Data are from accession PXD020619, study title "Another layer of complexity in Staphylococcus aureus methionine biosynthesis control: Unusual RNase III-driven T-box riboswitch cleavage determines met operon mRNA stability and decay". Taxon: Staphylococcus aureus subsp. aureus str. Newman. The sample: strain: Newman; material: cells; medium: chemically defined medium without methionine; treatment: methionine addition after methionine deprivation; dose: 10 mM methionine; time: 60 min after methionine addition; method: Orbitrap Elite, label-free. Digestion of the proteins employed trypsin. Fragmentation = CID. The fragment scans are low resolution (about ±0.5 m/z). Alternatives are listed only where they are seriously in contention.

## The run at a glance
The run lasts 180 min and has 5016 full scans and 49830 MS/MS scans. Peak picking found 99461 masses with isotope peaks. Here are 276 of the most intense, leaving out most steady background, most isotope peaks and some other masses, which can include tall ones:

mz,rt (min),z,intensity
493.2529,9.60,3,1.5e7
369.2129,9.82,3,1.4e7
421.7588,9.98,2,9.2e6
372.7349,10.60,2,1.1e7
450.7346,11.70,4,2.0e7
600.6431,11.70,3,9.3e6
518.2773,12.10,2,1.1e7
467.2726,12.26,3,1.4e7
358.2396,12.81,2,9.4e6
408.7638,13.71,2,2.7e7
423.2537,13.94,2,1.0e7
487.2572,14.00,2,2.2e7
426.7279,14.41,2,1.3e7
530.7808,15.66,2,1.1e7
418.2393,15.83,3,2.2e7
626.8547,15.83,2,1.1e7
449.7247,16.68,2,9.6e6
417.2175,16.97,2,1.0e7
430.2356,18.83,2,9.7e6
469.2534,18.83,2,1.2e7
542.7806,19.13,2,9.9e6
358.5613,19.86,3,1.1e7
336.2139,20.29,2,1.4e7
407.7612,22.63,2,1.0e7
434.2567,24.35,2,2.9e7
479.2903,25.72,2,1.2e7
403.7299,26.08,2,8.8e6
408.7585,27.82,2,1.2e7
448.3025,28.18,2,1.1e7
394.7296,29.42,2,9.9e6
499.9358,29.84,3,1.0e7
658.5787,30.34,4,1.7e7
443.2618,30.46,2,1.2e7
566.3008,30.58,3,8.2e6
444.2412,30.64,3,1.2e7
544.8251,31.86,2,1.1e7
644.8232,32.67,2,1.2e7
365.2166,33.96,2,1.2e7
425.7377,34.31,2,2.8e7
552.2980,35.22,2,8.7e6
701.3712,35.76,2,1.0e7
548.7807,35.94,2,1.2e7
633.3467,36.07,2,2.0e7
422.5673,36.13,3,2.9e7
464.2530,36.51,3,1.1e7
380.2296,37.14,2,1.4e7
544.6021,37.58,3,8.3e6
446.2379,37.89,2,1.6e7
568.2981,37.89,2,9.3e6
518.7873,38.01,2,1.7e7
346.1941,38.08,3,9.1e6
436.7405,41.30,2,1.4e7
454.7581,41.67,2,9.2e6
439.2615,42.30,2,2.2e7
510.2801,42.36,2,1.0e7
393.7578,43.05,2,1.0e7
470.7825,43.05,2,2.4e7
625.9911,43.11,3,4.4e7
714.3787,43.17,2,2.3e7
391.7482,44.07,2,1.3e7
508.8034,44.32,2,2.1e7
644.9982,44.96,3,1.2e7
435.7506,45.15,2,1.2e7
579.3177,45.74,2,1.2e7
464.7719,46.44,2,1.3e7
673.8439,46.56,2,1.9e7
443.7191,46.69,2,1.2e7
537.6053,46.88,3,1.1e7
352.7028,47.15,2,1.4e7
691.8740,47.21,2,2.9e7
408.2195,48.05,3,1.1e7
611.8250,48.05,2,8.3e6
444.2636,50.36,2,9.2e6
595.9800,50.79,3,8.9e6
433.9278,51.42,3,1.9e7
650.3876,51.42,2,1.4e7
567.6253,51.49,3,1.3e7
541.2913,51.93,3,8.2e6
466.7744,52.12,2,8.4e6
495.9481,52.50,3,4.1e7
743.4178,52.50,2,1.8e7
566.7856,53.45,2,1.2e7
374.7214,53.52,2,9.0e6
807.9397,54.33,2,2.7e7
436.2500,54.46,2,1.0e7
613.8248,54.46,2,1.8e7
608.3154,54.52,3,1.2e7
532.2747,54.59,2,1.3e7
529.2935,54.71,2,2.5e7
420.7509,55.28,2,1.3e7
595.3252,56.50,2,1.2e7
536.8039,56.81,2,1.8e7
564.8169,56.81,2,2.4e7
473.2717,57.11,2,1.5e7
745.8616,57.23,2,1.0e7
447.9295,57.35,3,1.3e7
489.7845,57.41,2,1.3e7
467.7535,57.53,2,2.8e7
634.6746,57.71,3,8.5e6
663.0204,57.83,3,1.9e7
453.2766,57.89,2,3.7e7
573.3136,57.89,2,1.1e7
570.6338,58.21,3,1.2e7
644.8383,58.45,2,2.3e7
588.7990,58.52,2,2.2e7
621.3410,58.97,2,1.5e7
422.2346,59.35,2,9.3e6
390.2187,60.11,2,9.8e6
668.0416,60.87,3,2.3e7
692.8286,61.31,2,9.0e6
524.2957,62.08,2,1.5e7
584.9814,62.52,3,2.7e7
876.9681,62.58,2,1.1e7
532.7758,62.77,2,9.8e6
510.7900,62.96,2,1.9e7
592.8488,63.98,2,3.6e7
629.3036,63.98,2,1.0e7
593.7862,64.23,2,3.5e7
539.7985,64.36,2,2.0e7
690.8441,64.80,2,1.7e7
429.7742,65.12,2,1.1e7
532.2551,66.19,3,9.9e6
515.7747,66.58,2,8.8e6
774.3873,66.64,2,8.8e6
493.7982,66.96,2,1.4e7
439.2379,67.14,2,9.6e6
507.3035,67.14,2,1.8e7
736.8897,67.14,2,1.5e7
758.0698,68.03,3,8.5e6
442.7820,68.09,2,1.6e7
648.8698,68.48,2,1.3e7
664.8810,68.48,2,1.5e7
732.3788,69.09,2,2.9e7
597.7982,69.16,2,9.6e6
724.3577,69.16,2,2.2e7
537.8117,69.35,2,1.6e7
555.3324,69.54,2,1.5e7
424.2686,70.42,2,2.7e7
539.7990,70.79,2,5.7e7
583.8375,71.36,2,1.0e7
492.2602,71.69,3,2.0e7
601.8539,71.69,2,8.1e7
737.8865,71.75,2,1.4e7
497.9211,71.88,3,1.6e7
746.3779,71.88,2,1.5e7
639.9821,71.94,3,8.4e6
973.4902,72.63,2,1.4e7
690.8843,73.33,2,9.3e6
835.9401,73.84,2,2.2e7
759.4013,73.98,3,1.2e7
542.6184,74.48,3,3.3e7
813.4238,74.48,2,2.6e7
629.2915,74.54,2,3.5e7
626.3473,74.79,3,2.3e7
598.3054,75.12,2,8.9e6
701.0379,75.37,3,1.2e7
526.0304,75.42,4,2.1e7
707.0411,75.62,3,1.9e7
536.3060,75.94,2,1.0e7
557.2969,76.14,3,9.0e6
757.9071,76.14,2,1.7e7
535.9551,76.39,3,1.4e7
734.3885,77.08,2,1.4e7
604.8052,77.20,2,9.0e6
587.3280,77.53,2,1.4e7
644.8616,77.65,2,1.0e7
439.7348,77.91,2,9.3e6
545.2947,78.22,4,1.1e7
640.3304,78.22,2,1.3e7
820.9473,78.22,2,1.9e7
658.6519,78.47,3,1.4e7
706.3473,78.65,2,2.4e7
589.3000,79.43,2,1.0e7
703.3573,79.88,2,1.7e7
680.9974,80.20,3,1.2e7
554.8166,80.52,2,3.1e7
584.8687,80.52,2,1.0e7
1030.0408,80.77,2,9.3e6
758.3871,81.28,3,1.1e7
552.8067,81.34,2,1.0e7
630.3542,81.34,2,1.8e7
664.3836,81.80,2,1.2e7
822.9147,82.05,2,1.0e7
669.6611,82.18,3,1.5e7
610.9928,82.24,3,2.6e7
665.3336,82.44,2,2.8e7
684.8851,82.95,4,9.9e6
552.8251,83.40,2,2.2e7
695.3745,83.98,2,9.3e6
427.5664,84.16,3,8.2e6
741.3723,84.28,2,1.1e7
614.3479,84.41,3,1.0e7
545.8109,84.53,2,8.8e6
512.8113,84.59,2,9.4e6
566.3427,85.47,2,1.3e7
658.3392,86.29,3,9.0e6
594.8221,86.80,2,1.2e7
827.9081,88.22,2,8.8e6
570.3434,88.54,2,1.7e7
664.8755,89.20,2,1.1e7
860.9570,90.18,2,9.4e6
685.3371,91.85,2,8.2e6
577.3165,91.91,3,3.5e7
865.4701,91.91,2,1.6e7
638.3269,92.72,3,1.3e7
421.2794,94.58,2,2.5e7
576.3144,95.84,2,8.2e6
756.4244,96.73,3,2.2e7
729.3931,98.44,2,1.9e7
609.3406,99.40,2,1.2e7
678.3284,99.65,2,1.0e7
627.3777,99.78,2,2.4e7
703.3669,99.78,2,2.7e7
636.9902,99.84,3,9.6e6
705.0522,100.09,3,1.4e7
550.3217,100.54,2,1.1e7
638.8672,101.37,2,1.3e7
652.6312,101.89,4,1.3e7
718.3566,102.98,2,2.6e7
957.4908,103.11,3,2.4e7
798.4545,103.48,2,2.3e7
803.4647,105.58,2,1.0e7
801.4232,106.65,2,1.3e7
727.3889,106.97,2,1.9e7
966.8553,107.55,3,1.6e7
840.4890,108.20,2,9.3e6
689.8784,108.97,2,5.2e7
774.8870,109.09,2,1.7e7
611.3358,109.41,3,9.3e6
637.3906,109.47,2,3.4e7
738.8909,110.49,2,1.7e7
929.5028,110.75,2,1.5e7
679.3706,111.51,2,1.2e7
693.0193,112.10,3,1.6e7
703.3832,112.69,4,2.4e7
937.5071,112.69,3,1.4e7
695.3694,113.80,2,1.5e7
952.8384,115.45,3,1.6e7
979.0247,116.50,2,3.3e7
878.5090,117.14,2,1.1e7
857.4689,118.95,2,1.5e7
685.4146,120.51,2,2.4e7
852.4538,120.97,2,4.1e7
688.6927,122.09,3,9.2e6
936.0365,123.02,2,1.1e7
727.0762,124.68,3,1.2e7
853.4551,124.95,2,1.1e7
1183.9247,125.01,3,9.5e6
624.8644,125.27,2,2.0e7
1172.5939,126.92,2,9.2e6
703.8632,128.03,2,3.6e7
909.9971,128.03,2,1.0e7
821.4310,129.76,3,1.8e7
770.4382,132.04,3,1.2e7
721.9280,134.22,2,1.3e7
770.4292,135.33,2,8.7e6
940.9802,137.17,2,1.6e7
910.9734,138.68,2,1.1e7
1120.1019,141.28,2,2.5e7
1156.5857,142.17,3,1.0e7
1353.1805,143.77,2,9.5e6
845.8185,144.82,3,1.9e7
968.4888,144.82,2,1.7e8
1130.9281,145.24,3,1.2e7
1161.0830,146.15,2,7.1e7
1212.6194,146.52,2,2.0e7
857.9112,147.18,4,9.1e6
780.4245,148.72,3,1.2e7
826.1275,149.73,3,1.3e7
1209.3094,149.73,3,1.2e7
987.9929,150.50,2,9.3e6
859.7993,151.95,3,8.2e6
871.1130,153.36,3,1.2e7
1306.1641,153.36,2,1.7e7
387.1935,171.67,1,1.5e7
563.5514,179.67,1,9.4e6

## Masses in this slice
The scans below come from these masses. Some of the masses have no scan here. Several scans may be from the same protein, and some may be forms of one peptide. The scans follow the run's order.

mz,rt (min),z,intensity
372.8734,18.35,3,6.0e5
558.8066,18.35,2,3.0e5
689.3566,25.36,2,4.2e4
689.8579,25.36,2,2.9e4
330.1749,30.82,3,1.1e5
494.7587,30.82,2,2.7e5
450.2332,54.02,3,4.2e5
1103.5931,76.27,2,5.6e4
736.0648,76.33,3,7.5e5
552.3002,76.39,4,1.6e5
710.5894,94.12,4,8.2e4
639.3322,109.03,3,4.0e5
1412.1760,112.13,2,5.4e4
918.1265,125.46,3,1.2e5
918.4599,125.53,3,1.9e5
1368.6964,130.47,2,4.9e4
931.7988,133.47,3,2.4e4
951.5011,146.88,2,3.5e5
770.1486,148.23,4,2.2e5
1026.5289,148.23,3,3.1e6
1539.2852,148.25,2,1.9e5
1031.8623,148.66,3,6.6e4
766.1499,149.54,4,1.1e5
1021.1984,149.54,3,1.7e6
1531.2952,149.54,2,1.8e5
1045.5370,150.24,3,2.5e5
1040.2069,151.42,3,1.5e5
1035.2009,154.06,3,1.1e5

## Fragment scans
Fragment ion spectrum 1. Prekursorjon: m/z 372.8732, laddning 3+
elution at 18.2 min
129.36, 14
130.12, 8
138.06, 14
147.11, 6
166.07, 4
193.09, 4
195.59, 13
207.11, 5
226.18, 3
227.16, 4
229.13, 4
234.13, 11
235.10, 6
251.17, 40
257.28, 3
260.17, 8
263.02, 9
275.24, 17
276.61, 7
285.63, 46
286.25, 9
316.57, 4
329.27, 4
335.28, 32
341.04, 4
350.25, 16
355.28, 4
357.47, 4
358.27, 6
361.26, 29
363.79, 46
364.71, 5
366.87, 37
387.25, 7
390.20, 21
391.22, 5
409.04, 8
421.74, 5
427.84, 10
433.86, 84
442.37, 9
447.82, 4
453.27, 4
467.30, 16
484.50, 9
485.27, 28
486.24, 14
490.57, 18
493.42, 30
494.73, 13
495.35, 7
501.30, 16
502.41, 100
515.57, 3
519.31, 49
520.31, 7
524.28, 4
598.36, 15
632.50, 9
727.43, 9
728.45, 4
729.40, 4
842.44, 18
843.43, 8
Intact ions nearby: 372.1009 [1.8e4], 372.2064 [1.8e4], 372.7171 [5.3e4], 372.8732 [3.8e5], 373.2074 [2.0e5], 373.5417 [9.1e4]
ID: IHSFIEDKK, probability 0.99
Protein: a variant or close relative of Probable glycine dehydrogenase (decarboxylating) subunit 1 (gcvPA, P64217)
Identified fragments: 138.06 y2 2+ | 147.11 y1 | 195.59 y3 2+ | 234.13 b4-H2O 2+ or b2-NH3 | 251.17 b2 | 257.28 y2-H2O | 260.17 y4 2+ | 275.24 y2 | 335.28 y8 3+ | 366.87 p-H2O 3+ | 390.20 y3 or y6 2+ | 421.74 b7 2+ | 433.86 y7 2+ | 467.30 b4-H2O | 485.27 b4 | 493.42 y8-H2O 2+ | 501.30 y4-H2O | 502.41 y8 2+ | 519.31 y4 | 520.31 y4 M+1 | 598.36 b5 | 632.50 y5 | 727.43 b6 | 728.45 b6 M+1 | 842.44 b7 | 843.43 b7 M+1

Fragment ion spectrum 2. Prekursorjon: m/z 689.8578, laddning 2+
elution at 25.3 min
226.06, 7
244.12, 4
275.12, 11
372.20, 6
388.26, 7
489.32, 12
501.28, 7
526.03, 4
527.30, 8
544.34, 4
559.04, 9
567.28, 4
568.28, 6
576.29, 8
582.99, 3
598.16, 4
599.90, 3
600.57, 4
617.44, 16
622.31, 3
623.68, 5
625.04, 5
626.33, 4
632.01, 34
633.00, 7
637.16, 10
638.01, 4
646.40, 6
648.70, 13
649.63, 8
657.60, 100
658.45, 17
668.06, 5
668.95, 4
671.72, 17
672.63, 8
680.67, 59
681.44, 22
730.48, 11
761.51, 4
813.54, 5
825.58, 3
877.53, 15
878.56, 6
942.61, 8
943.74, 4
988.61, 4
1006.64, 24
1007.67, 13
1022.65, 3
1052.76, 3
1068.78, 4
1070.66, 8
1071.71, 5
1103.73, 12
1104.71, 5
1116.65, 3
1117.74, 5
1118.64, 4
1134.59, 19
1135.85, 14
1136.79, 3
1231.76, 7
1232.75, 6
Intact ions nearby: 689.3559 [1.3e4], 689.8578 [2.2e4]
ID: DKQEM[+15.9949]LQTIGAK with an M+1 precursor, probability 0.99
Protein: Probable glycine dehydrogenase (decarboxylating) subunit 1 (gcvPA, P64217)
Identified fragments: 244.12 b2 | 275.12 y3 | 372.20 b3 | 388.26 y4 | 489.32 y5 | 501.28 b4 | 559.04 y10-H2O 2+ | 617.44 y6 | 632.01 y11 2+ | 680.67 p-H2O 2+ | 730.48 y7 | 761.51 b6 | 877.53 y8 | 878.56 y8 M+1 | 988.61 y9-H2O | 1006.64 y9 | 1007.67 y9 M+1 | 1103.73 b9 | 1104.71 b9 M+1 | 1116.65 y10-H2O | 1134.59 y10 | 1231.76 b11 | 1232.75 b11 M+1

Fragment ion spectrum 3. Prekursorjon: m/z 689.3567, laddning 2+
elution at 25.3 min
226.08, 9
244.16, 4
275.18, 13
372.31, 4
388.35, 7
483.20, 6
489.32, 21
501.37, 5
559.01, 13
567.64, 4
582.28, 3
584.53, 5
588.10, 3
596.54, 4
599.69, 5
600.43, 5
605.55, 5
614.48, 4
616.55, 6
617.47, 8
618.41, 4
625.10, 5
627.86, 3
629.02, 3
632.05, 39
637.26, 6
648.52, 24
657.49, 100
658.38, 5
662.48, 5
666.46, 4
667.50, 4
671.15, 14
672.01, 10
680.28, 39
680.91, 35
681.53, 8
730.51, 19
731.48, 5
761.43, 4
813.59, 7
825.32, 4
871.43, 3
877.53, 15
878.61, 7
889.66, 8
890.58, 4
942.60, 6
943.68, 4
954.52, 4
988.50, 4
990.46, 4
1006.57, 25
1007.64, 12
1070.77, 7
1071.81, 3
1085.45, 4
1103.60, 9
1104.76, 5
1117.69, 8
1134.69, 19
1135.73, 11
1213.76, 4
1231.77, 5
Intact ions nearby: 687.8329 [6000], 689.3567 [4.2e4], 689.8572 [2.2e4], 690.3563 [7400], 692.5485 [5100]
ID: DKQEM[+15.9949]LQTIGAK, probability 0.99
Protein: Probable glycine dehydrogenase (decarboxylating) subunit 1 (gcvPA, P64217)
Identified fragments: 226.08 b2-H2O | 244.16 b2 | 275.18 y3 | 372.31 b3 | 388.35 y4 | 483.20 b4-H2O | 489.32 y5 | 501.37 b4 | 559.01 y10-H2O 2+ | 600.43 y6-NH3 | 617.47 y6 | 618.41 y6 M+1 | 632.05 y11 2+ | 648.52 b5 | 680.28 p-H2O 2+ | 730.51 y7 | 731.48 y7 M+1 | 761.43 b6 | 871.43 b7-H2O | 877.53 y8 | 878.61 y8 M+1 | 988.50 y9-H2O | 990.46 b8 | 1006.57 y9 | 1007.64 y9 M+1 | 1103.60 b9 | 1104.76 b9 M+1 | 1117.69 y10-NH3 | 1134.69 y10 | 1135.73 y10 M+1 | 1213.76 b11-H2O | 1231.77 b11

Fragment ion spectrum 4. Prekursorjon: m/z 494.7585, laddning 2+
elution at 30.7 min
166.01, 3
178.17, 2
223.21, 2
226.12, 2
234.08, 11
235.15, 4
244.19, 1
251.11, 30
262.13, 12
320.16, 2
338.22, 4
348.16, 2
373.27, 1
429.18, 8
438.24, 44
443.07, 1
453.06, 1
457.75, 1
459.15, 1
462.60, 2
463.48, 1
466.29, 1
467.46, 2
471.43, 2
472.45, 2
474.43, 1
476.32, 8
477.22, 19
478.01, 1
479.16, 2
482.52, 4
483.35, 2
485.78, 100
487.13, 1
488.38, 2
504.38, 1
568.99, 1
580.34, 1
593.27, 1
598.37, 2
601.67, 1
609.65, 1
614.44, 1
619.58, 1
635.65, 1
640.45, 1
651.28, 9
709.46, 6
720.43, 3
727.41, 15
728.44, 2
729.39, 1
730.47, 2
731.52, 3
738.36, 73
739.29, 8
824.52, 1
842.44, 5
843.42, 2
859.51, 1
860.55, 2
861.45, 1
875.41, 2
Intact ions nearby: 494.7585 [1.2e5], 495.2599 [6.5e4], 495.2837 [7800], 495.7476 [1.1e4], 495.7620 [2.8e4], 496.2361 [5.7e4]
Relative to scan 1, the neutral mass is about 128.10 Da lighter. Recurring here: scan 1's b2, b5, b6 and b7. Moved by the same mass, divided by the ion's charge: scan 1's y8 2+ to 438.24 (y7 2+ here).
ID: IHSFIEDK, probability 0.99
Protein: a variant or close relative of Probable glycine dehydrogenase (decarboxylating) subunit 1 (gcvPA, P64217)
Identified fragments: 223.21 a2 | 234.08 b2-NH3 or b4-H2O 2+ | 251.11 b2 | 262.13 y2 | 320.16 b3-H2O | 338.22 b3 | 429.18 y7-H2O 2+ | 438.24 y7 2+ | 485.78 p-H2O 2+ | 598.37 b5 | 651.28 y5 | 709.46 b6-H2O | 720.43 y6-H2O | 727.41 b6 | 728.44 b6 M+1 | 738.36 y6 | 739.29 y6 M+1 | 842.44 b7 | 843.42 b7 M+1 | 875.41 y7

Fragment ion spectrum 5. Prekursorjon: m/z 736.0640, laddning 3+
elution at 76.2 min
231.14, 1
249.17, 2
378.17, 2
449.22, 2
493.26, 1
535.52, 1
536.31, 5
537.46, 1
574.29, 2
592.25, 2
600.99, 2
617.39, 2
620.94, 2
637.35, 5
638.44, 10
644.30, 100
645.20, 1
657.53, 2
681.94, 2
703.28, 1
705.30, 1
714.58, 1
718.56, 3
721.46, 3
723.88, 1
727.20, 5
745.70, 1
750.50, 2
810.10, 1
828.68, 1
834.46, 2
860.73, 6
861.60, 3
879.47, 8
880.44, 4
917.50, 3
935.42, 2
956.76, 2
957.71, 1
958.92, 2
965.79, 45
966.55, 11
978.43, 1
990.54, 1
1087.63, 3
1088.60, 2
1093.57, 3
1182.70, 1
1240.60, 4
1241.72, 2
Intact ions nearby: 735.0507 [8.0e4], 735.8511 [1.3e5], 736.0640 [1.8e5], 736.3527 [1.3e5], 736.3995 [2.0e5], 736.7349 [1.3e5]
ID: YIPLTEKDKQEMLQTIGAK, probability 0.99
Protein: Probable glycine dehydrogenase (decarboxylating) subunit 1 (gcvPA, P64217)
Identified fragments: 249.17 a2 | 638.44 y17-H2O 3+ or y17-NH3 3+ | 644.30 y17 3+ | 860.73 y15 2+ | 965.79 y17 2+

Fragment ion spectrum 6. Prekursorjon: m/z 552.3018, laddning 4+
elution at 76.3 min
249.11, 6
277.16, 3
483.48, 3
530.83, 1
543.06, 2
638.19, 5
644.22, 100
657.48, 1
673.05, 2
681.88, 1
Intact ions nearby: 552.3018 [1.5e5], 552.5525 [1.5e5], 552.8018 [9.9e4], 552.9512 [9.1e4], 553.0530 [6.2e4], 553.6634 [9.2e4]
ID: YIPLTEKDKQEMLQTIGAK, probability 0.90
Protein: Probable glycine dehydrogenase (decarboxylating) subunit 1 (gcvPA, P64217)
Identified fragments: 249.11 a2 | 277.16 b2 | 638.19 y17-H2O 3+ | 644.22 y17 3+

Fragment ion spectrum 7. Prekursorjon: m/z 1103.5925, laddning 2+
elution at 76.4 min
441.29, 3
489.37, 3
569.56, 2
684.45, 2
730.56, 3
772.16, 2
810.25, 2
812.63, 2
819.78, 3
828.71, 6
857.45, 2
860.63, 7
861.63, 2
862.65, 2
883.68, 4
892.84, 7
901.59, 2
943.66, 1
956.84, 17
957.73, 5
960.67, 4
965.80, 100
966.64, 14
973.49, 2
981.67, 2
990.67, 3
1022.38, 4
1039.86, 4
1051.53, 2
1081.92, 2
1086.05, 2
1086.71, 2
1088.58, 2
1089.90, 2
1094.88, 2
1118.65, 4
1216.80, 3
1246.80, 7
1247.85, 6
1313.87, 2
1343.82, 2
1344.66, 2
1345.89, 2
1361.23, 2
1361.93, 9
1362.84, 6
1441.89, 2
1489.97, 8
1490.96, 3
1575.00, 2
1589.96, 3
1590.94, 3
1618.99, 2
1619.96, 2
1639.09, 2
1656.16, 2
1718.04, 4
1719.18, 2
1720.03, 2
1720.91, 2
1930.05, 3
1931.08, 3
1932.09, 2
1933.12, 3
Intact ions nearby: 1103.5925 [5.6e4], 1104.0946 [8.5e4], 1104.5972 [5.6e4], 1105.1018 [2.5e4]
Compared with scan 3, this peptide measures about 828.47 Da heavier. The peaks in common include that scan's y5 and y7. Shifted by that mass: scan 3's b6 to 1589.96 (b13 here).
ID: YIPLTEKDKQEMLQTIGAK, probability 0.99
Protein: Probable glycine dehydrogenase (decarboxylating) subunit 1 (gcvPA, P64217)
Identified fragments: 489.37 y5 | 730.56 y7 | 810.25 y14 2+ | 828.71 b7-NH3 | 860.63 y15 2+ | 861.63 y8 | 956.84 y17-H2O 2+ | 960.67 b8 | 965.80 y17 2+ | 990.67 y9 | 1022.38 y18 2+ | 1118.65 y10 | 1216.80 b10 | 1246.80 y11 | 1247.85 y11 M+1 | 1343.82 y12-H2O | 1344.66 y12-H2O M+1 | 1345.89 b11 | 1361.93 y12 | 1362.84 y12 M+1 | 1489.97 y13 | 1490.96 y13 M+1 | 1589.96 b13 | 1590.94 b13 M+1 | 1618.99 y14 | 1619.96 y14 M+1 | 1718.04 b14 | 1719.18 b14 M+1 | 1720.03 y15 | 1720.91 y15 M+1 | 1930.05 y17 | 1931.08 y17 M+1

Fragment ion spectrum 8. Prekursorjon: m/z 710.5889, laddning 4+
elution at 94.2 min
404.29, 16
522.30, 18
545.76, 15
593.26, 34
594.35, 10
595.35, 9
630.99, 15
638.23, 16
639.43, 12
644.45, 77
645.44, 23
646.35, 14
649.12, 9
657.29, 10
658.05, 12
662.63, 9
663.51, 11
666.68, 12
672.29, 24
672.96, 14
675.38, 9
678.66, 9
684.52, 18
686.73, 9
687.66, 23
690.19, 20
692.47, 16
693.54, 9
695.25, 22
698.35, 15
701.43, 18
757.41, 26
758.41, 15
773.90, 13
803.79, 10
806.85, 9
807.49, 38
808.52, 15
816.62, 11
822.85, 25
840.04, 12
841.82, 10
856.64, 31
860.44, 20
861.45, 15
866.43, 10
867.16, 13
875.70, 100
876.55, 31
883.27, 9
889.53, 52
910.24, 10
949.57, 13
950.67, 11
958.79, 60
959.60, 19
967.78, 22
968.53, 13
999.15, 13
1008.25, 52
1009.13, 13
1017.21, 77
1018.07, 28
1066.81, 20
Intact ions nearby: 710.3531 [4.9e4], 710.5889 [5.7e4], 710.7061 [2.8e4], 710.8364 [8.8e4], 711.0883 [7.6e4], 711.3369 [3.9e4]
ID: ETHTSFLGAGVYDHYAPSVVDAM[+15.9949]ISR, probability 0.99
Protein: Probable glycine dehydrogenase (decarboxylating) subunit 1 (gcvPA, P64217)
Identified fragments: 522.30 y4 | 593.26 y5 | 594.35 y5 M+1 | 807.49 y7 | 808.52 y7 M+1 | 840.04 b15 2+ | 875.70 b16 2+ | 889.53 b25 3+ or y8-NH3 | 967.78 b18 2+ | 1008.25 b19-H2O 2+ | 1017.21 b19 2+ | 1066.81 b20 2+

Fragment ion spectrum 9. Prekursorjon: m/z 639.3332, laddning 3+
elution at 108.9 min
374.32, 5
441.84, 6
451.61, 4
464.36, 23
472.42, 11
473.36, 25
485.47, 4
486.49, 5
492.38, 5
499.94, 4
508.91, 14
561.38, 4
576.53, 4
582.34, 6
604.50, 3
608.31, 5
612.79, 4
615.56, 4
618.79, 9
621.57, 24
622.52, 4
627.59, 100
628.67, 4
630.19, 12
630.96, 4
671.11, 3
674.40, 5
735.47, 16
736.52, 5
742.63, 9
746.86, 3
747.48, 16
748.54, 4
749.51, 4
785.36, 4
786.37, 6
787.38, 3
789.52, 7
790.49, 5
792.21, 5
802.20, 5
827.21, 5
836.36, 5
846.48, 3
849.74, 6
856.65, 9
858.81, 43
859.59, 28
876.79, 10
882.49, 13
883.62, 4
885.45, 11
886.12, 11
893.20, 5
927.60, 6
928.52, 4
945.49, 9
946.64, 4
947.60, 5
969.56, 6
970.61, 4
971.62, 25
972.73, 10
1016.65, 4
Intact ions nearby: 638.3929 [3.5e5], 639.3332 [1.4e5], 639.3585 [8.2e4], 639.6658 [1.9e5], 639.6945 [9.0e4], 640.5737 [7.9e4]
ID: KGFEVLDGTSFNEFVVK, probability 0.99
Protein: Probable glycine dehydrogenase (decarboxylating) subunit 1 (gcvPA, P64217)
Identified fragments: 485.47 y8 2+ | 492.38 y4 | 508.91 b10-H2O 2+ | 561.38 b5 | 621.57 y5 | 622.52 y5 M+1 | 674.40 b6 | 735.47 y6 | 736.52 y6 M+1 | 789.52 b7 | 790.49 b7 M+1 | 846.48 b8 | 876.79 b16-H2O 2+ | 882.49 y7 | 883.62 y7 M+1 | 885.45 b16 2+ or y16-H2O 2+ | 947.60 b9 | 969.56 y8 | 970.61 y8 M+1

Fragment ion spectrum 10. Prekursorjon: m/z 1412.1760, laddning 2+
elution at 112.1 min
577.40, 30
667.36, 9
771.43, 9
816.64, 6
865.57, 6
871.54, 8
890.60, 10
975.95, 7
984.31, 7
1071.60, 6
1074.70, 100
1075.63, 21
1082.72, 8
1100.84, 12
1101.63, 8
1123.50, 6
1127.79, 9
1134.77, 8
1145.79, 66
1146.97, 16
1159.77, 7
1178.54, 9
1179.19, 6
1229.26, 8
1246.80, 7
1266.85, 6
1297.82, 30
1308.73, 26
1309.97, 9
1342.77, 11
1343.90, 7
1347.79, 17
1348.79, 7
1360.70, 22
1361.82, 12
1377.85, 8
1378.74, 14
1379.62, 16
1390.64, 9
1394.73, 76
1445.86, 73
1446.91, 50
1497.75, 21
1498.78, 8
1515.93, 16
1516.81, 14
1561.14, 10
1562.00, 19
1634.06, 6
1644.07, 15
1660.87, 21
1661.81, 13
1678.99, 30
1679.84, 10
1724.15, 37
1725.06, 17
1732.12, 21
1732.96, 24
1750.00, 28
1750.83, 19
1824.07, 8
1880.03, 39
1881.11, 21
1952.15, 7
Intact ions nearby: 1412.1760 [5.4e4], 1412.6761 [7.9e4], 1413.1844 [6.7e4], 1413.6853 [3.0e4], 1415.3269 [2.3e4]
ID: ETHTSFLGAGVYDHYAPSVVDAMISR, probability 0.99
Protein: Probable glycine dehydrogenase (decarboxylating) subunit 1 (gcvPA, P64217)
Identified fragments: 577.40 y5 | 816.64 b7 | 890.60 y8 | 975.95 y18 2+ | 1074.70 y10 | 1075.63 y10 M+1 | 1082.72 b11-H2O | 1100.84 b11 | 1127.79 y11-H2O | 1134.77 y21 2+ | 1145.79 y11 | 1146.97 y11 M+1 | 1159.77 b22 2+ | 1178.54 y22 2+ | 1246.80 b12-NH3 | 1308.73 y12 | 1347.79 y25 2+ | 1360.70 b13-H2O | 1361.82 b13-H2O M+1 | 1378.74 b13 | 1445.86 y13 | 1446.91 y13 M+1 | 1497.75 b14-H2O | 1498.78 b14-H2O M+1 | 1515.93 b14 | 1516.81 b14 M+1 | 1660.87 b15-H2O | 1661.81 b15-H2O M+1 | 1678.99 b15 | 1679.84 b15 M+1 | 1724.15 y15 | 1725.06 y15 M+1 | 1750.00 b16 | 1750.83 b16 M+1 | 1880.03 y17 | 1881.11 y17 M+1

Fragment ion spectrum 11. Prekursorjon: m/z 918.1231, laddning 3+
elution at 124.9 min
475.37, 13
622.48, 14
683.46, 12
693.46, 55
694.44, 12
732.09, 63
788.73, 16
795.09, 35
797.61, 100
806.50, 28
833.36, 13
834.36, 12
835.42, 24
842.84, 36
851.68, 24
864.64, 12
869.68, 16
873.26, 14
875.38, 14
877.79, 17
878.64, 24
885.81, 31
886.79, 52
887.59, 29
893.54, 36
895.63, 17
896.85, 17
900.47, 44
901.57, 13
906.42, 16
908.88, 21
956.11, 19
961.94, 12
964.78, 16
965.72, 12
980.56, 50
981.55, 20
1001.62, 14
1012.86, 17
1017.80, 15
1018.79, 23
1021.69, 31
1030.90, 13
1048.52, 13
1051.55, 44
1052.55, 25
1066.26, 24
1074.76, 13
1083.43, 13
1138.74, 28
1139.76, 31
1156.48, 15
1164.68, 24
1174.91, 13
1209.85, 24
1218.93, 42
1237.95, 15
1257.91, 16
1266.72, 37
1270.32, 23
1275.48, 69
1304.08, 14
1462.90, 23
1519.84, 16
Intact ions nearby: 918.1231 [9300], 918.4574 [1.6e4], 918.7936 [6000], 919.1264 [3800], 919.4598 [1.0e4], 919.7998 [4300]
ID: DKATSNIC[+57.0215]SNQALNALASSIAM[+15.9949]SALGK, probability 0.90
Protein: Probable glycine dehydrogenase (decarboxylating) subunit 1 (gcvPA, P64217)
Identified fragments: 475.37 y5 | 622.48 y6 | 693.46 y7 | 694.44 y7 M+1 | 732.09 y15 2+ | 795.09 b15 2+ | 806.50 y8 | 851.68 b16 2+ | 886.79 b17 2+ | 893.54 y9 | 980.56 y10 | 981.55 y10 M+1 | 1021.69 b20-H2O 2+ | 1030.90 b20 2+ | 1051.55 y11 | 1052.55 y11 M+1 | 1066.26 b21 2+ | 1139.76 b22 2+ | 1164.68 y12 | 1209.85 b24-H2O 2+ | 1218.93 b24 2+ | 1275.48 b25 2+ | 1462.90 y15

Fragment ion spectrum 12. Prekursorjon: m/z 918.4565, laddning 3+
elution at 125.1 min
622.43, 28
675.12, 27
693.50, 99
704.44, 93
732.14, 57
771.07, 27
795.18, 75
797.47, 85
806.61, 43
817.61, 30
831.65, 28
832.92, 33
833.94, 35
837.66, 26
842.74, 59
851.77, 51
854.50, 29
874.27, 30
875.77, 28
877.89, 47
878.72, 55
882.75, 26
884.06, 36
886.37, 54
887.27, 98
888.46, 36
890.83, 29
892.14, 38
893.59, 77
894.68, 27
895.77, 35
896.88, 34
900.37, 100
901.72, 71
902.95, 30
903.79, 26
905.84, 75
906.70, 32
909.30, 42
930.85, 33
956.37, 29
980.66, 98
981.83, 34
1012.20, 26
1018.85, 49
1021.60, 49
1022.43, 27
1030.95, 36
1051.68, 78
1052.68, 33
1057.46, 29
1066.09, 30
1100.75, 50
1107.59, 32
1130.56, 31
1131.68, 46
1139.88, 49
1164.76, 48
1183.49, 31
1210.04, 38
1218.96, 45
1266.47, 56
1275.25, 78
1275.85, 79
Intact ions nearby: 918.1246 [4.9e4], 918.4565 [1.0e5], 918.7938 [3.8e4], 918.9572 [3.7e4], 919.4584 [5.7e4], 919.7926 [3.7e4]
ID: DKATSN[+0.9840]IC[+57.0215]SNQALNALASSIAM[+15.9949]SALGK, probability 0.40 or DKATSNIC[+57.0215]SN[+0.9840]QALNALASSIAM[+15.9949]SALGK, probability 0.25 or DKATSNIC[+57.0215]SNQALN[+0.9840]ALASSIAM[+15.9949]SALGK, probability 0.10 or DKATSNIC[+57.0215]SNQ[+0.9840]ALNALASSIAM[+15.9949]SALGK, probability 0.05 or other, probability 0.20
Protein: Probable glycine dehydrogenase (decarboxylating) subunit 1 (gcvPA, P64217)
Identified fragments, taking the likeliest candidate: 622.43 y6 | 693.50 y7 | 732.14 y15 2+ | 806.61 y8 | 831.65 y17 2+ | 893.59 y9 | 894.68 y9 M+1 | 980.66 y10 | 981.83 y10 M+1 | 1012.20 y20 2+ | 1051.68 y11 | 1052.68 y11 M+1 | 1164.76 y12 | 1275.85 b25 2+

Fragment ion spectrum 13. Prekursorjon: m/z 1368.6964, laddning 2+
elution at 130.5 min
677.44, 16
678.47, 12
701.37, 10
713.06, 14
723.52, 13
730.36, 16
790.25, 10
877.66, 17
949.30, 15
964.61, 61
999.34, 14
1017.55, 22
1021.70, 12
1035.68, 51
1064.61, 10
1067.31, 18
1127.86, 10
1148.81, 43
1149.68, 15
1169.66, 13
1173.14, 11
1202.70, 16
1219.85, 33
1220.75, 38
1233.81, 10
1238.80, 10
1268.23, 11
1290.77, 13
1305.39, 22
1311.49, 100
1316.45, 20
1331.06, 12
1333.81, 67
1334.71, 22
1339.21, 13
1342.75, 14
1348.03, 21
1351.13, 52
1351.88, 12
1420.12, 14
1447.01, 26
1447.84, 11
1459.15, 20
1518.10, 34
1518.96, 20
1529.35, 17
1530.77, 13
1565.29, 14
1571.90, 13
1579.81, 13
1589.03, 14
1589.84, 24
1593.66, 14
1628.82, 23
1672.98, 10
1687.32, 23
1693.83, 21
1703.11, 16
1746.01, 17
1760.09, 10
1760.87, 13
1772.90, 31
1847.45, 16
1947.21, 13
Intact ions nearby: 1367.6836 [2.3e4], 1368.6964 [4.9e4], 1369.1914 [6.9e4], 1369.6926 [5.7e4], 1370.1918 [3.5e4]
Compared with scan 11, this peptide measures about 15.97 Da lighter. Moved by the same mass: scan 11's y7 to 677.44, y9 to 877.66, y10 to 964.61, y11 to 1035.68, y12 to 1148.81.
ID: DKATSNIC[+57.0215]SNQALNALASSIAMSALGK, probability 0.90
Protein: Probable glycine dehydrogenase (decarboxylating) subunit 1 (gcvPA, P64217)
Identified fragments: 677.44 y7 | 730.36 b7 | 877.66 y9 | 964.61 y10 | 1035.68 y11 | 1148.81 y12 | 1149.68 y12 M+1 | 1202.70 b11-NH3 | 1219.85 y13 | 1290.77 b12 | 1311.49 y26 2+ | 1333.81 y14 | 1334.71 y14 M+1 | 1447.01 y15 | 1447.84 y15 M+1 | 1518.10 y16 | 1518.96 y16 M+1 | 1571.90 b15-NH3 | 1589.03 b15 | 1760.09 y18 | 1772.90 b17 | 1947.21 b19

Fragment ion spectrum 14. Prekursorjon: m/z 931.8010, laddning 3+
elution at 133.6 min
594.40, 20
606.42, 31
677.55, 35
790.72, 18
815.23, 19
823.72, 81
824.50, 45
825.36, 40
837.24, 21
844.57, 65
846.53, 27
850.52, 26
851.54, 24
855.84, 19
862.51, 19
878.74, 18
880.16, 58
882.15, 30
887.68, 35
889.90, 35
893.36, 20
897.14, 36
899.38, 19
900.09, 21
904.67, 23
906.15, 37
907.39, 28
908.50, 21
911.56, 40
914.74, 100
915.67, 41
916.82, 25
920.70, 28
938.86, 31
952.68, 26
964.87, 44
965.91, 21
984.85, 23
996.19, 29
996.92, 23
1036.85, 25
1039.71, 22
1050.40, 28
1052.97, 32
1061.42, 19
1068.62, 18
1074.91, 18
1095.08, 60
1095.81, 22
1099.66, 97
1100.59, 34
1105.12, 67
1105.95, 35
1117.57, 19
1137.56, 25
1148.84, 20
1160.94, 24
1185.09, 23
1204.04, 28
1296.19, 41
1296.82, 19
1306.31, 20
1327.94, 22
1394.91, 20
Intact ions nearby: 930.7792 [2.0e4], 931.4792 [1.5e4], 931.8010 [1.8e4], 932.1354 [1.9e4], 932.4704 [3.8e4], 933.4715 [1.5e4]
ID: no confident match

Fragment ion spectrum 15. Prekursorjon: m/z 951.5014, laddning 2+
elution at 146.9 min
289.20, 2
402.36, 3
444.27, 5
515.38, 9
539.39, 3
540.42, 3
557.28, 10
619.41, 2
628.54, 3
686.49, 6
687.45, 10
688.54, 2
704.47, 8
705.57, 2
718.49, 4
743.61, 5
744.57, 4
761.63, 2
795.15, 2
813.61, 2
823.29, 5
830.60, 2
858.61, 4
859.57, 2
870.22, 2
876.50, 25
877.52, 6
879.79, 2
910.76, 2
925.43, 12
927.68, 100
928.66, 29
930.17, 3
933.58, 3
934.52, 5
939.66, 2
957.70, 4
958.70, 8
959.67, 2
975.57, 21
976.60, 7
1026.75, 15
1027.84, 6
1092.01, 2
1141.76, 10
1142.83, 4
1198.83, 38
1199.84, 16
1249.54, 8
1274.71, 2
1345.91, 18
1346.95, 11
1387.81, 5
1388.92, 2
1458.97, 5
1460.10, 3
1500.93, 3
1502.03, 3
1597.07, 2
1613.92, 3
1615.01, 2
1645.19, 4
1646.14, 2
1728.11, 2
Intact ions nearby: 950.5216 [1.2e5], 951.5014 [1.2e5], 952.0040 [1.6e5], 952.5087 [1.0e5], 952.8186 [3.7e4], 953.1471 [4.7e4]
ID: [+57.0215]-SIGELFGDVPSDILLNR, probability 0.70 or SIGE[+57.0215]LFGDVPSDILLNR, probability 0.05 or other, probability 0.25
Localization is not certain.
Protein: Probable glycine dehydrogenase (decarboxylating) subunit 1 (gcvPA, P64217), if the peptide is right
Identified fragments, taking the likeliest candidate: 289.20 y2 | 402.36 y3 | 444.27 b4 | 515.38 y4 | 539.39 b5-H2O | 557.28 b5 | 628.54 y5 | 686.49 b6-H2O | 687.45 b6-NH3 | 688.54 b6-NH3 M+1 | 704.47 b6 | 705.57 b6 M+1 | 743.61 y6 | 813.61 y7-NH3 | 823.29 y15 2+ | 830.60 y7 | 858.61 b8-H2O | 859.57 b8-H2O M+1 | 876.50 b8 | 877.52 b8 M+1 | 910.76 y8-NH3 | 927.68 y8 | 928.66 y8 M+1 | 957.70 b9-H2O | 975.57 b9 | 976.60 b9 M+1 | 1026.75 y9 | 1027.84 y9 M+1 | 1141.76 y10 | 1142.83 y10 M+1 | 1198.83 y11 | 1199.84 y11 M+1 | 1274.71 b12 | 1345.91 y12 | 1346.95 y12 M+1 | 1387.81 b13 | 1388.92 b13 M+1 | 1458.97 y13 | 1460.10 y13 M+1 | 1500.93 b14 | 1502.03 b14 M+1 | 1613.92 b15 | 1615.01 b15 M+1

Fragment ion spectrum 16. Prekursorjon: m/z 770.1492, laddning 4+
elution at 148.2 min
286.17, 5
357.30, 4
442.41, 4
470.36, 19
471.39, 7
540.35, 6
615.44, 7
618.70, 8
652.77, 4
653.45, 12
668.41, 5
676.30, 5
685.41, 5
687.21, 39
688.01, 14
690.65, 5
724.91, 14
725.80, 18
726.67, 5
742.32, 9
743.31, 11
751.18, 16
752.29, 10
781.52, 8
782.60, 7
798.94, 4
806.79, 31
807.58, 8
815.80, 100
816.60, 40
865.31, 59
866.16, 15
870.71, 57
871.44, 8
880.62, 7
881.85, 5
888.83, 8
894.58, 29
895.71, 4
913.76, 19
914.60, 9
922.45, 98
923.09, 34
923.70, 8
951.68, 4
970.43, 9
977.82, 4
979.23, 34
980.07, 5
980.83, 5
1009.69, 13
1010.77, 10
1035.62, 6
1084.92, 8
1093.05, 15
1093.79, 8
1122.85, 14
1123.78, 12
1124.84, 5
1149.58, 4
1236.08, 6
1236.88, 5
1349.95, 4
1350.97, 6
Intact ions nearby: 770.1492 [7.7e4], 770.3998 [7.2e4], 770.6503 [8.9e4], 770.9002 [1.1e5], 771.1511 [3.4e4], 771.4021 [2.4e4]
ID: LGDLAPTLLDLLNVEQPEDM[+15.9949]TGESLIKH, probability 0.99
Protein: 2,3-bisphosphoglycerate-independent phosphoglycerate mutase (gpmI, P64269)
Identified fragments: 286.17 b3 | 470.36 b5 | 471.39 b5 M+1 | 668.41 b7 | 687.21 y12 2+ | 690.65 y18 3+ | 724.91 b14 2+ | 751.18 y13 2+ | 781.52 b8 | 815.80 y14 2+ | 865.31 y15 2+ | 894.58 b9 | 895.71 b9 M+1 | 1009.69 b10 | 1010.77 b10 M+1 | 1122.85 b11 | 1123.78 b11 M+1 | 1349.95 b13

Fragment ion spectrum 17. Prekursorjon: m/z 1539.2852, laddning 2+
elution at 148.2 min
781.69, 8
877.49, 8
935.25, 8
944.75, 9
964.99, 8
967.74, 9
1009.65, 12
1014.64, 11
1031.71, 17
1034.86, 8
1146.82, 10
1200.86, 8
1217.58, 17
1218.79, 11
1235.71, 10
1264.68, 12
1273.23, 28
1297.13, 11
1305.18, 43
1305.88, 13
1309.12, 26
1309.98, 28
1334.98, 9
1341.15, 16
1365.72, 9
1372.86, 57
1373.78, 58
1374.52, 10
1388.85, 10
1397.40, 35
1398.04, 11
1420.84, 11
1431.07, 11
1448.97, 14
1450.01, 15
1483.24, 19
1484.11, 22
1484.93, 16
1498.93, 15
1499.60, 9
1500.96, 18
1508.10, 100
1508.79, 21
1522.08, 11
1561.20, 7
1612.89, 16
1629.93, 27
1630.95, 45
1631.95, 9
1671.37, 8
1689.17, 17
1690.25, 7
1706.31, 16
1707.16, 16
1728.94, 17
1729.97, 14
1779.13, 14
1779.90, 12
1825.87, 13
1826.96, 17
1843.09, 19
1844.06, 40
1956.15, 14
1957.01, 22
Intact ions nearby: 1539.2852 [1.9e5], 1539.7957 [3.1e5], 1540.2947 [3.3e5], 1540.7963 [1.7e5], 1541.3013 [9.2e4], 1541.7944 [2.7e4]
ID: LGDLAPTLLDLLNVEQPEDM[+15.9949]TGESLIKH, probability 0.90
Protein: 2,3-bisphosphoglycerate-independent phosphoglycerate mutase (gpmI, P64269)
Identified fragments: 781.69 b8 | 1009.65 b10 | 1014.64 y9-NH3 | 1031.71 y9 | 1146.82 y10 | 1372.86 y12 | 1373.78 y12 M+1 | 1431.07 b14-H2O | 1448.97 b14 | 1450.01 b14 M+1 | 1500.96 y13 | 1561.20 b15-NH3 | 1612.89 y14-NH3 | 1629.93 y14 | 1689.17 b16-NH3 | 1690.25 b16-NH3 M+1 | 1728.94 y15 | 1729.97 y15 M+1 | 1843.09 y16 | 1956.15 y17

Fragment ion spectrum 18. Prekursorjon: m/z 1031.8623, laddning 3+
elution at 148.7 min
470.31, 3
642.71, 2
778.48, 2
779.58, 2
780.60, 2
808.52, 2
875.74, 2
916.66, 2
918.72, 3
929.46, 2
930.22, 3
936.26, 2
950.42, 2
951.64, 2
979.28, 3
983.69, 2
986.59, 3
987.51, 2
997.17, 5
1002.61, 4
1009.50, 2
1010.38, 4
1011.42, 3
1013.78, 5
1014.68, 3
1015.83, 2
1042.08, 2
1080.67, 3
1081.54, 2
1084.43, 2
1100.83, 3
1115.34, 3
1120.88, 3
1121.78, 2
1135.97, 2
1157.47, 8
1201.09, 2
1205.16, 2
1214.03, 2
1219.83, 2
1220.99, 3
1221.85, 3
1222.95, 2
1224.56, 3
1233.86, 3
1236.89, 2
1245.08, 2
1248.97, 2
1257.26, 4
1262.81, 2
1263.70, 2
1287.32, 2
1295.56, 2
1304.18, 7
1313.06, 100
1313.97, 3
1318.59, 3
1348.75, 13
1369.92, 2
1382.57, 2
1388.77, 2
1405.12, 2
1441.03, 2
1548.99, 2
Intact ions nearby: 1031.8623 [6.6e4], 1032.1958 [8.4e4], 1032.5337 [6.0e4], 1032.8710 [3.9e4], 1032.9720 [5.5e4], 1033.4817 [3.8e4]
ID: LGDLAPTLLDLLNVEQP[+15.9949]EDM[+15.9949]TGESLIKH, probability 0.25 or LGDLAPTLLDLLNVEQPEDM[+15.9949]TGESLIKH[+15.9949], probability 0.05 or other, probability 0.70
Localization is not certain.
Protein: 2,3-bisphosphoglycerate-independent phosphoglycerate mutase (gpmI, P64269), if the peptide is right
Identified fragments, taking the likeliest candidate: 470.31 b5 | 930.22 y16 2+ | 986.59 y17 2+ | 1313.06 y23 2+ | 1388.77 y12

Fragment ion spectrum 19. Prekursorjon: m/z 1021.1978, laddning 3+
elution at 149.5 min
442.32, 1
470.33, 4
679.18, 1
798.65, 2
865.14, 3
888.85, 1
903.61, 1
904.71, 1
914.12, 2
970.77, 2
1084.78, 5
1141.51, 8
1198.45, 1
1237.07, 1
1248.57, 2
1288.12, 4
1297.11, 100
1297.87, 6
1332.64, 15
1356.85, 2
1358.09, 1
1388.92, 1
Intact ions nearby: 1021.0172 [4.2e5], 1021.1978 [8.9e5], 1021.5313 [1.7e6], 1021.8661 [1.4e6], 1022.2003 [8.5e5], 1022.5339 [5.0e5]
ID: LGDLAPTLLDLLNVEQPEDMTGESLIKH, probability 0.90
Protein: 2,3-bisphosphoglycerate-independent phosphoglycerate mutase (gpmI, P64269)
Identified fragments: 470.33 b5 | 865.14 y23 3+ | 970.77 y17 2+ | 1084.78 y19 2+ | 1141.51 y20 2+ | 1248.57 y22 2+ | 1297.11 y23 2+ | 1332.64 y24 2+ or b13-NH3

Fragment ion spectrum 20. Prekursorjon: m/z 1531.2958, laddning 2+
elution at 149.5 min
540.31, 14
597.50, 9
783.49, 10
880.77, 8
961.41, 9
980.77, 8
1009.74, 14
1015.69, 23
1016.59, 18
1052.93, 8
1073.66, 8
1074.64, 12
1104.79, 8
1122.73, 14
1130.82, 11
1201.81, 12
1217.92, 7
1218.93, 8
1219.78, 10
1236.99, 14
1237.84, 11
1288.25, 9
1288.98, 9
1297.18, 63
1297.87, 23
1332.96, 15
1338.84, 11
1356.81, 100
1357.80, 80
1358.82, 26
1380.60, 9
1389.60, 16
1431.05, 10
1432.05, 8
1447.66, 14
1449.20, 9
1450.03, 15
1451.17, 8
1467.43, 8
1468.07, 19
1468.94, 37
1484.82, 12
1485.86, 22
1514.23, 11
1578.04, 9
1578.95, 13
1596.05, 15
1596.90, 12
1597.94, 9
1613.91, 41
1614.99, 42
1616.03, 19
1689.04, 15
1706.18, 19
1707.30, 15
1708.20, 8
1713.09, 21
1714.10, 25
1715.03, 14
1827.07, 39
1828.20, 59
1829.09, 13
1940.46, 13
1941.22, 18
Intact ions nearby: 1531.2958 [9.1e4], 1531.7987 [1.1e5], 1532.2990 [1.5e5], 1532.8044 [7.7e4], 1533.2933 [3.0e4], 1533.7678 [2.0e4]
Relative to scan 17, this peptide measures about 15.98 Da lighter. Shared peaks include that scan's b10. Shifted by that mass: scan 17's y9 to 1015.69, y10 to 1130.82, y12 to 1356.81, y13 to 1484.82, y14 to 1613.91.
ID: LGDLAPTLLDLLNVEQPEDMTGESLIKH, probability 0.90
Protein: 2,3-bisphosphoglycerate-independent phosphoglycerate mutase (gpmI, P64269)
Identified fragments: 597.50 y5 | 783.49 y7 | 1009.74 b10 | 1015.69 y9 | 1016.59 y9 M+1 | 1104.79 b11-H2O | 1122.73 b11 | 1130.82 y10 | 1217.92 b12-H2O | 1218.93 b12-NH3 | 1332.96 b13-NH3 | 1338.84 y12-H2O | 1356.81 y12 | 1357.80 y12 M+1 | 1431.05 b14-H2O | 1432.05 b14-H2O M+1 | 1484.82 y13 | 1578.04 b15 | 1613.91 y14 | 1614.99 y14 M+1 | 1689.04 b16-NH3 | 1706.18 b16 | 1707.30 b16 M+1 | 1713.09 y15 | 1714.10 y15 M+1 | 1827.07 y16

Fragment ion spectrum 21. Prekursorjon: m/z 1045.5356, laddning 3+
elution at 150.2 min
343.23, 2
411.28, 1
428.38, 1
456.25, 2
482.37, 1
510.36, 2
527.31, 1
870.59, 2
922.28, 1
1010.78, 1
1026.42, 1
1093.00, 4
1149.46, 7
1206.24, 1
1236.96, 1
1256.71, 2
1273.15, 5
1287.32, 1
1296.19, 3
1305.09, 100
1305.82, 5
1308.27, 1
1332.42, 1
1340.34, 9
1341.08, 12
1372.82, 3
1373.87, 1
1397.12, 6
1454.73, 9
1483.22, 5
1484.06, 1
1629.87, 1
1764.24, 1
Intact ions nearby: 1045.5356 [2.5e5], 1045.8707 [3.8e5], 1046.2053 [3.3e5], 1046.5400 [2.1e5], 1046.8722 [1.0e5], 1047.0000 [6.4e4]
ID: [+57.0215]-LGDLAPTLLDLLNVEQPEDM[+15.9949]TGESLIKH, probability 0.30 or other, probability 0.70
Protein: 2,3-bisphosphoglycerate-independent phosphoglycerate mutase (gpmI, P64269), if the peptide is right
Identified fragments: 343.23 b3 | 456.25 b4 | 510.36 y4 | 527.31 b5 | 1093.00 y19 2+ | 1149.46 y20 2+ | 1305.09 y23 2+ | 1340.34 y24 2+ | 1372.82 y12 | 1373.87 y12 M+1 | 1397.12 y25 2+ | 1454.73 y26 2+ | 1483.22 y27 2+ | 1629.87 y14

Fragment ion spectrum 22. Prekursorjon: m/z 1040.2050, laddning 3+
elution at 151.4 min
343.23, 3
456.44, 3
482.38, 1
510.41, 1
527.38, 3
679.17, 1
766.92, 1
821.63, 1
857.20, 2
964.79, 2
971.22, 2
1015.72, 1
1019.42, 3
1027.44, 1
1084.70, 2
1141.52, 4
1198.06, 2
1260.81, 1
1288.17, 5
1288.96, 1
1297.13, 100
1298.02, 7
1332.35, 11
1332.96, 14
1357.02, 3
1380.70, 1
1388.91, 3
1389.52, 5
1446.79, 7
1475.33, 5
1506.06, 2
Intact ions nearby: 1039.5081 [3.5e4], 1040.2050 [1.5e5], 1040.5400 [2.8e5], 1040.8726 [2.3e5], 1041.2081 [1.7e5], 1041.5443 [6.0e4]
ID: [+57.0215]-LGDLAPTLLDLLNVEQPEDMTGESLIKH, probability 0.35 or other, probability 0.65
Protein: 2,3-bisphosphoglycerate-independent phosphoglycerate mutase (gpmI, P64269), if the peptide is right
Identified fragments: 343.23 b3 | 456.44 b4 | 527.38 b5 | 1141.52 y20 2+ | 1297.13 y23 2+ | 1332.35 y24 2+ | 1357.02 y12 | 1506.06 b14

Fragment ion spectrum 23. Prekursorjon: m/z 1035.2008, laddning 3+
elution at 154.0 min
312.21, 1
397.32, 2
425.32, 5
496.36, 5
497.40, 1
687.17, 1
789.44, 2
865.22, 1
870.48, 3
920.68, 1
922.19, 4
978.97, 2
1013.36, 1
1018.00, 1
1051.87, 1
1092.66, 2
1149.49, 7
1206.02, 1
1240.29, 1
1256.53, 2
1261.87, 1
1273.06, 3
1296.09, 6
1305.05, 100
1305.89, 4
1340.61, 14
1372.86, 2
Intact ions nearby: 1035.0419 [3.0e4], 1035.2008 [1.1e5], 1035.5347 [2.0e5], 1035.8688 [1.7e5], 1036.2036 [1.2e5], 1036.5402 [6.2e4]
ID: [+26.0157]-LGDLAPTLLDLLNVEQPEDM[+15.9949]TGESLIKH, probability 0.35 or other, probability 0.65
Protein: 2,3-bisphosphoglycerate-independent phosphoglycerate mutase (gpmI, P64269), if the peptide is right
Identified fragments: 312.21 b3 | 397.32 y3 | 425.32 b4 | 496.36 b5 | 497.40 b5 M+1 | 870.48 y23 3+ | 922.19 y16 2+ | 978.97 y17 2+ | 1092.66 y19 2+ | 1149.49 y20 2+ | 1305.05 y23 2+ | 1340.61 y24 2+

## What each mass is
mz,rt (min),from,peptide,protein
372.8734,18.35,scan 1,IHSFIEDKK,a variant or close relative of gcvPA
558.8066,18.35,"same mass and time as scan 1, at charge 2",IHSFIEDKK,a variant or close relative of gcvPA
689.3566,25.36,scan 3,DKQEM[+15.9949]LQTIGAK,gcvPA
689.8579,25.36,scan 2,DKQEM[+15.9949]LQTIGAK with an M+1 precursor,gcvPA
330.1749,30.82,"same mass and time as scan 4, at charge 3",IHSFIEDK,a variant or close relative of gcvPA
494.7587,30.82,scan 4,IHSFIEDK,a variant or close relative of gcvPA
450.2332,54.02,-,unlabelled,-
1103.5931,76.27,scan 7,YIPLTEKDKQEMLQTIGAK,gcvPA
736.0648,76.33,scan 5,YIPLTEKDKQEMLQTIGAK,gcvPA
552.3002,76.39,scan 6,YIPLTEKDKQEMLQTIGAK,gcvPA
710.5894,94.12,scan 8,ETHTSFLGAGVYDHYAPSVVDAM[+15.9949]ISR,gcvPA
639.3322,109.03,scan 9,KGFEVLDGTSFNEFVVK,gcvPA
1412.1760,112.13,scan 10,ETHTSFLGAGVYDHYAPSVVDAMISR,gcvPA
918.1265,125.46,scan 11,DKATSNIC[+57.0215]SNQALNALASSIAM[+15.9949]SALGK,gcvPA
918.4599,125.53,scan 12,DKATSN[+0.9840]IC[+57.0215]SNQALNALASSIAM[+15.9949]SALGK (uncertain),gcvPA
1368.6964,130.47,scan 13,DKATSNIC[+57.0215]SNQALNALASSIAMSALGK,gcvPA
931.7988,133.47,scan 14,unlabelled,-
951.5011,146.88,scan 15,[+57.0215]-SIGELFGDVPSDILLNR (uncertain),"gcvPA, if the peptide is right"
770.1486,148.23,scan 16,LGDLAPTLLDLLNVEQPEDM[+15.9949]TGESLIKH,gpmI
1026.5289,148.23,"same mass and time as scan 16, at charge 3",LGDLAPTLLDLLNVEQPEDM[+15.9949]TGESLIKH,gpmI
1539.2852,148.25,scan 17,LGDLAPTLLDLLNVEQPEDM[+15.9949]TGESLIKH,gpmI
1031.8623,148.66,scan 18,LGDLAPTLLDLLNVEQP[+15.9949]EDM[+15.9949]TGESLIKH (only a guess),"gpmI, if the peptide is right"
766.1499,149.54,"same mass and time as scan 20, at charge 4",LGDLAPTLLDLLNVEQPEDMTGESLIKH,gpmI
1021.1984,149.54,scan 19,LGDLAPTLLDLLNVEQPEDMTGESLIKH,gpmI
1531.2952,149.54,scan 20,LGDLAPTLLDLLNVEQPEDMTGESLIKH,gpmI
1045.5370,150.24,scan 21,[+57.0215]-LGDLAPTLLDLLNVEQPEDM[+15.9949]TGESLIKH (only a guess),"gpmI, if the peptide is right"
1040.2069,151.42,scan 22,[+57.0215]-LGDLAPTLLDLLNVEQPEDMTGESLIKH (only a guess),"gpmI, if the peptide is right"
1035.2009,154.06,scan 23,[+26.0157]-LGDLAPTLLDLLNVEQPEDM[+15.9949]TGESLIKH (only a guess),"gpmI, if the peptide is right"

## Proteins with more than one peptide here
- Scans 1, 2, 3, 4, 5, 6, 7, 8, 9, 10, 11, 12 and 13: 7 peptides of Probable glycine dehydrogenase (decarboxylating) subunit 1 (gcvPA, P64217) or of its close relatives. Scan 15 may belong here too.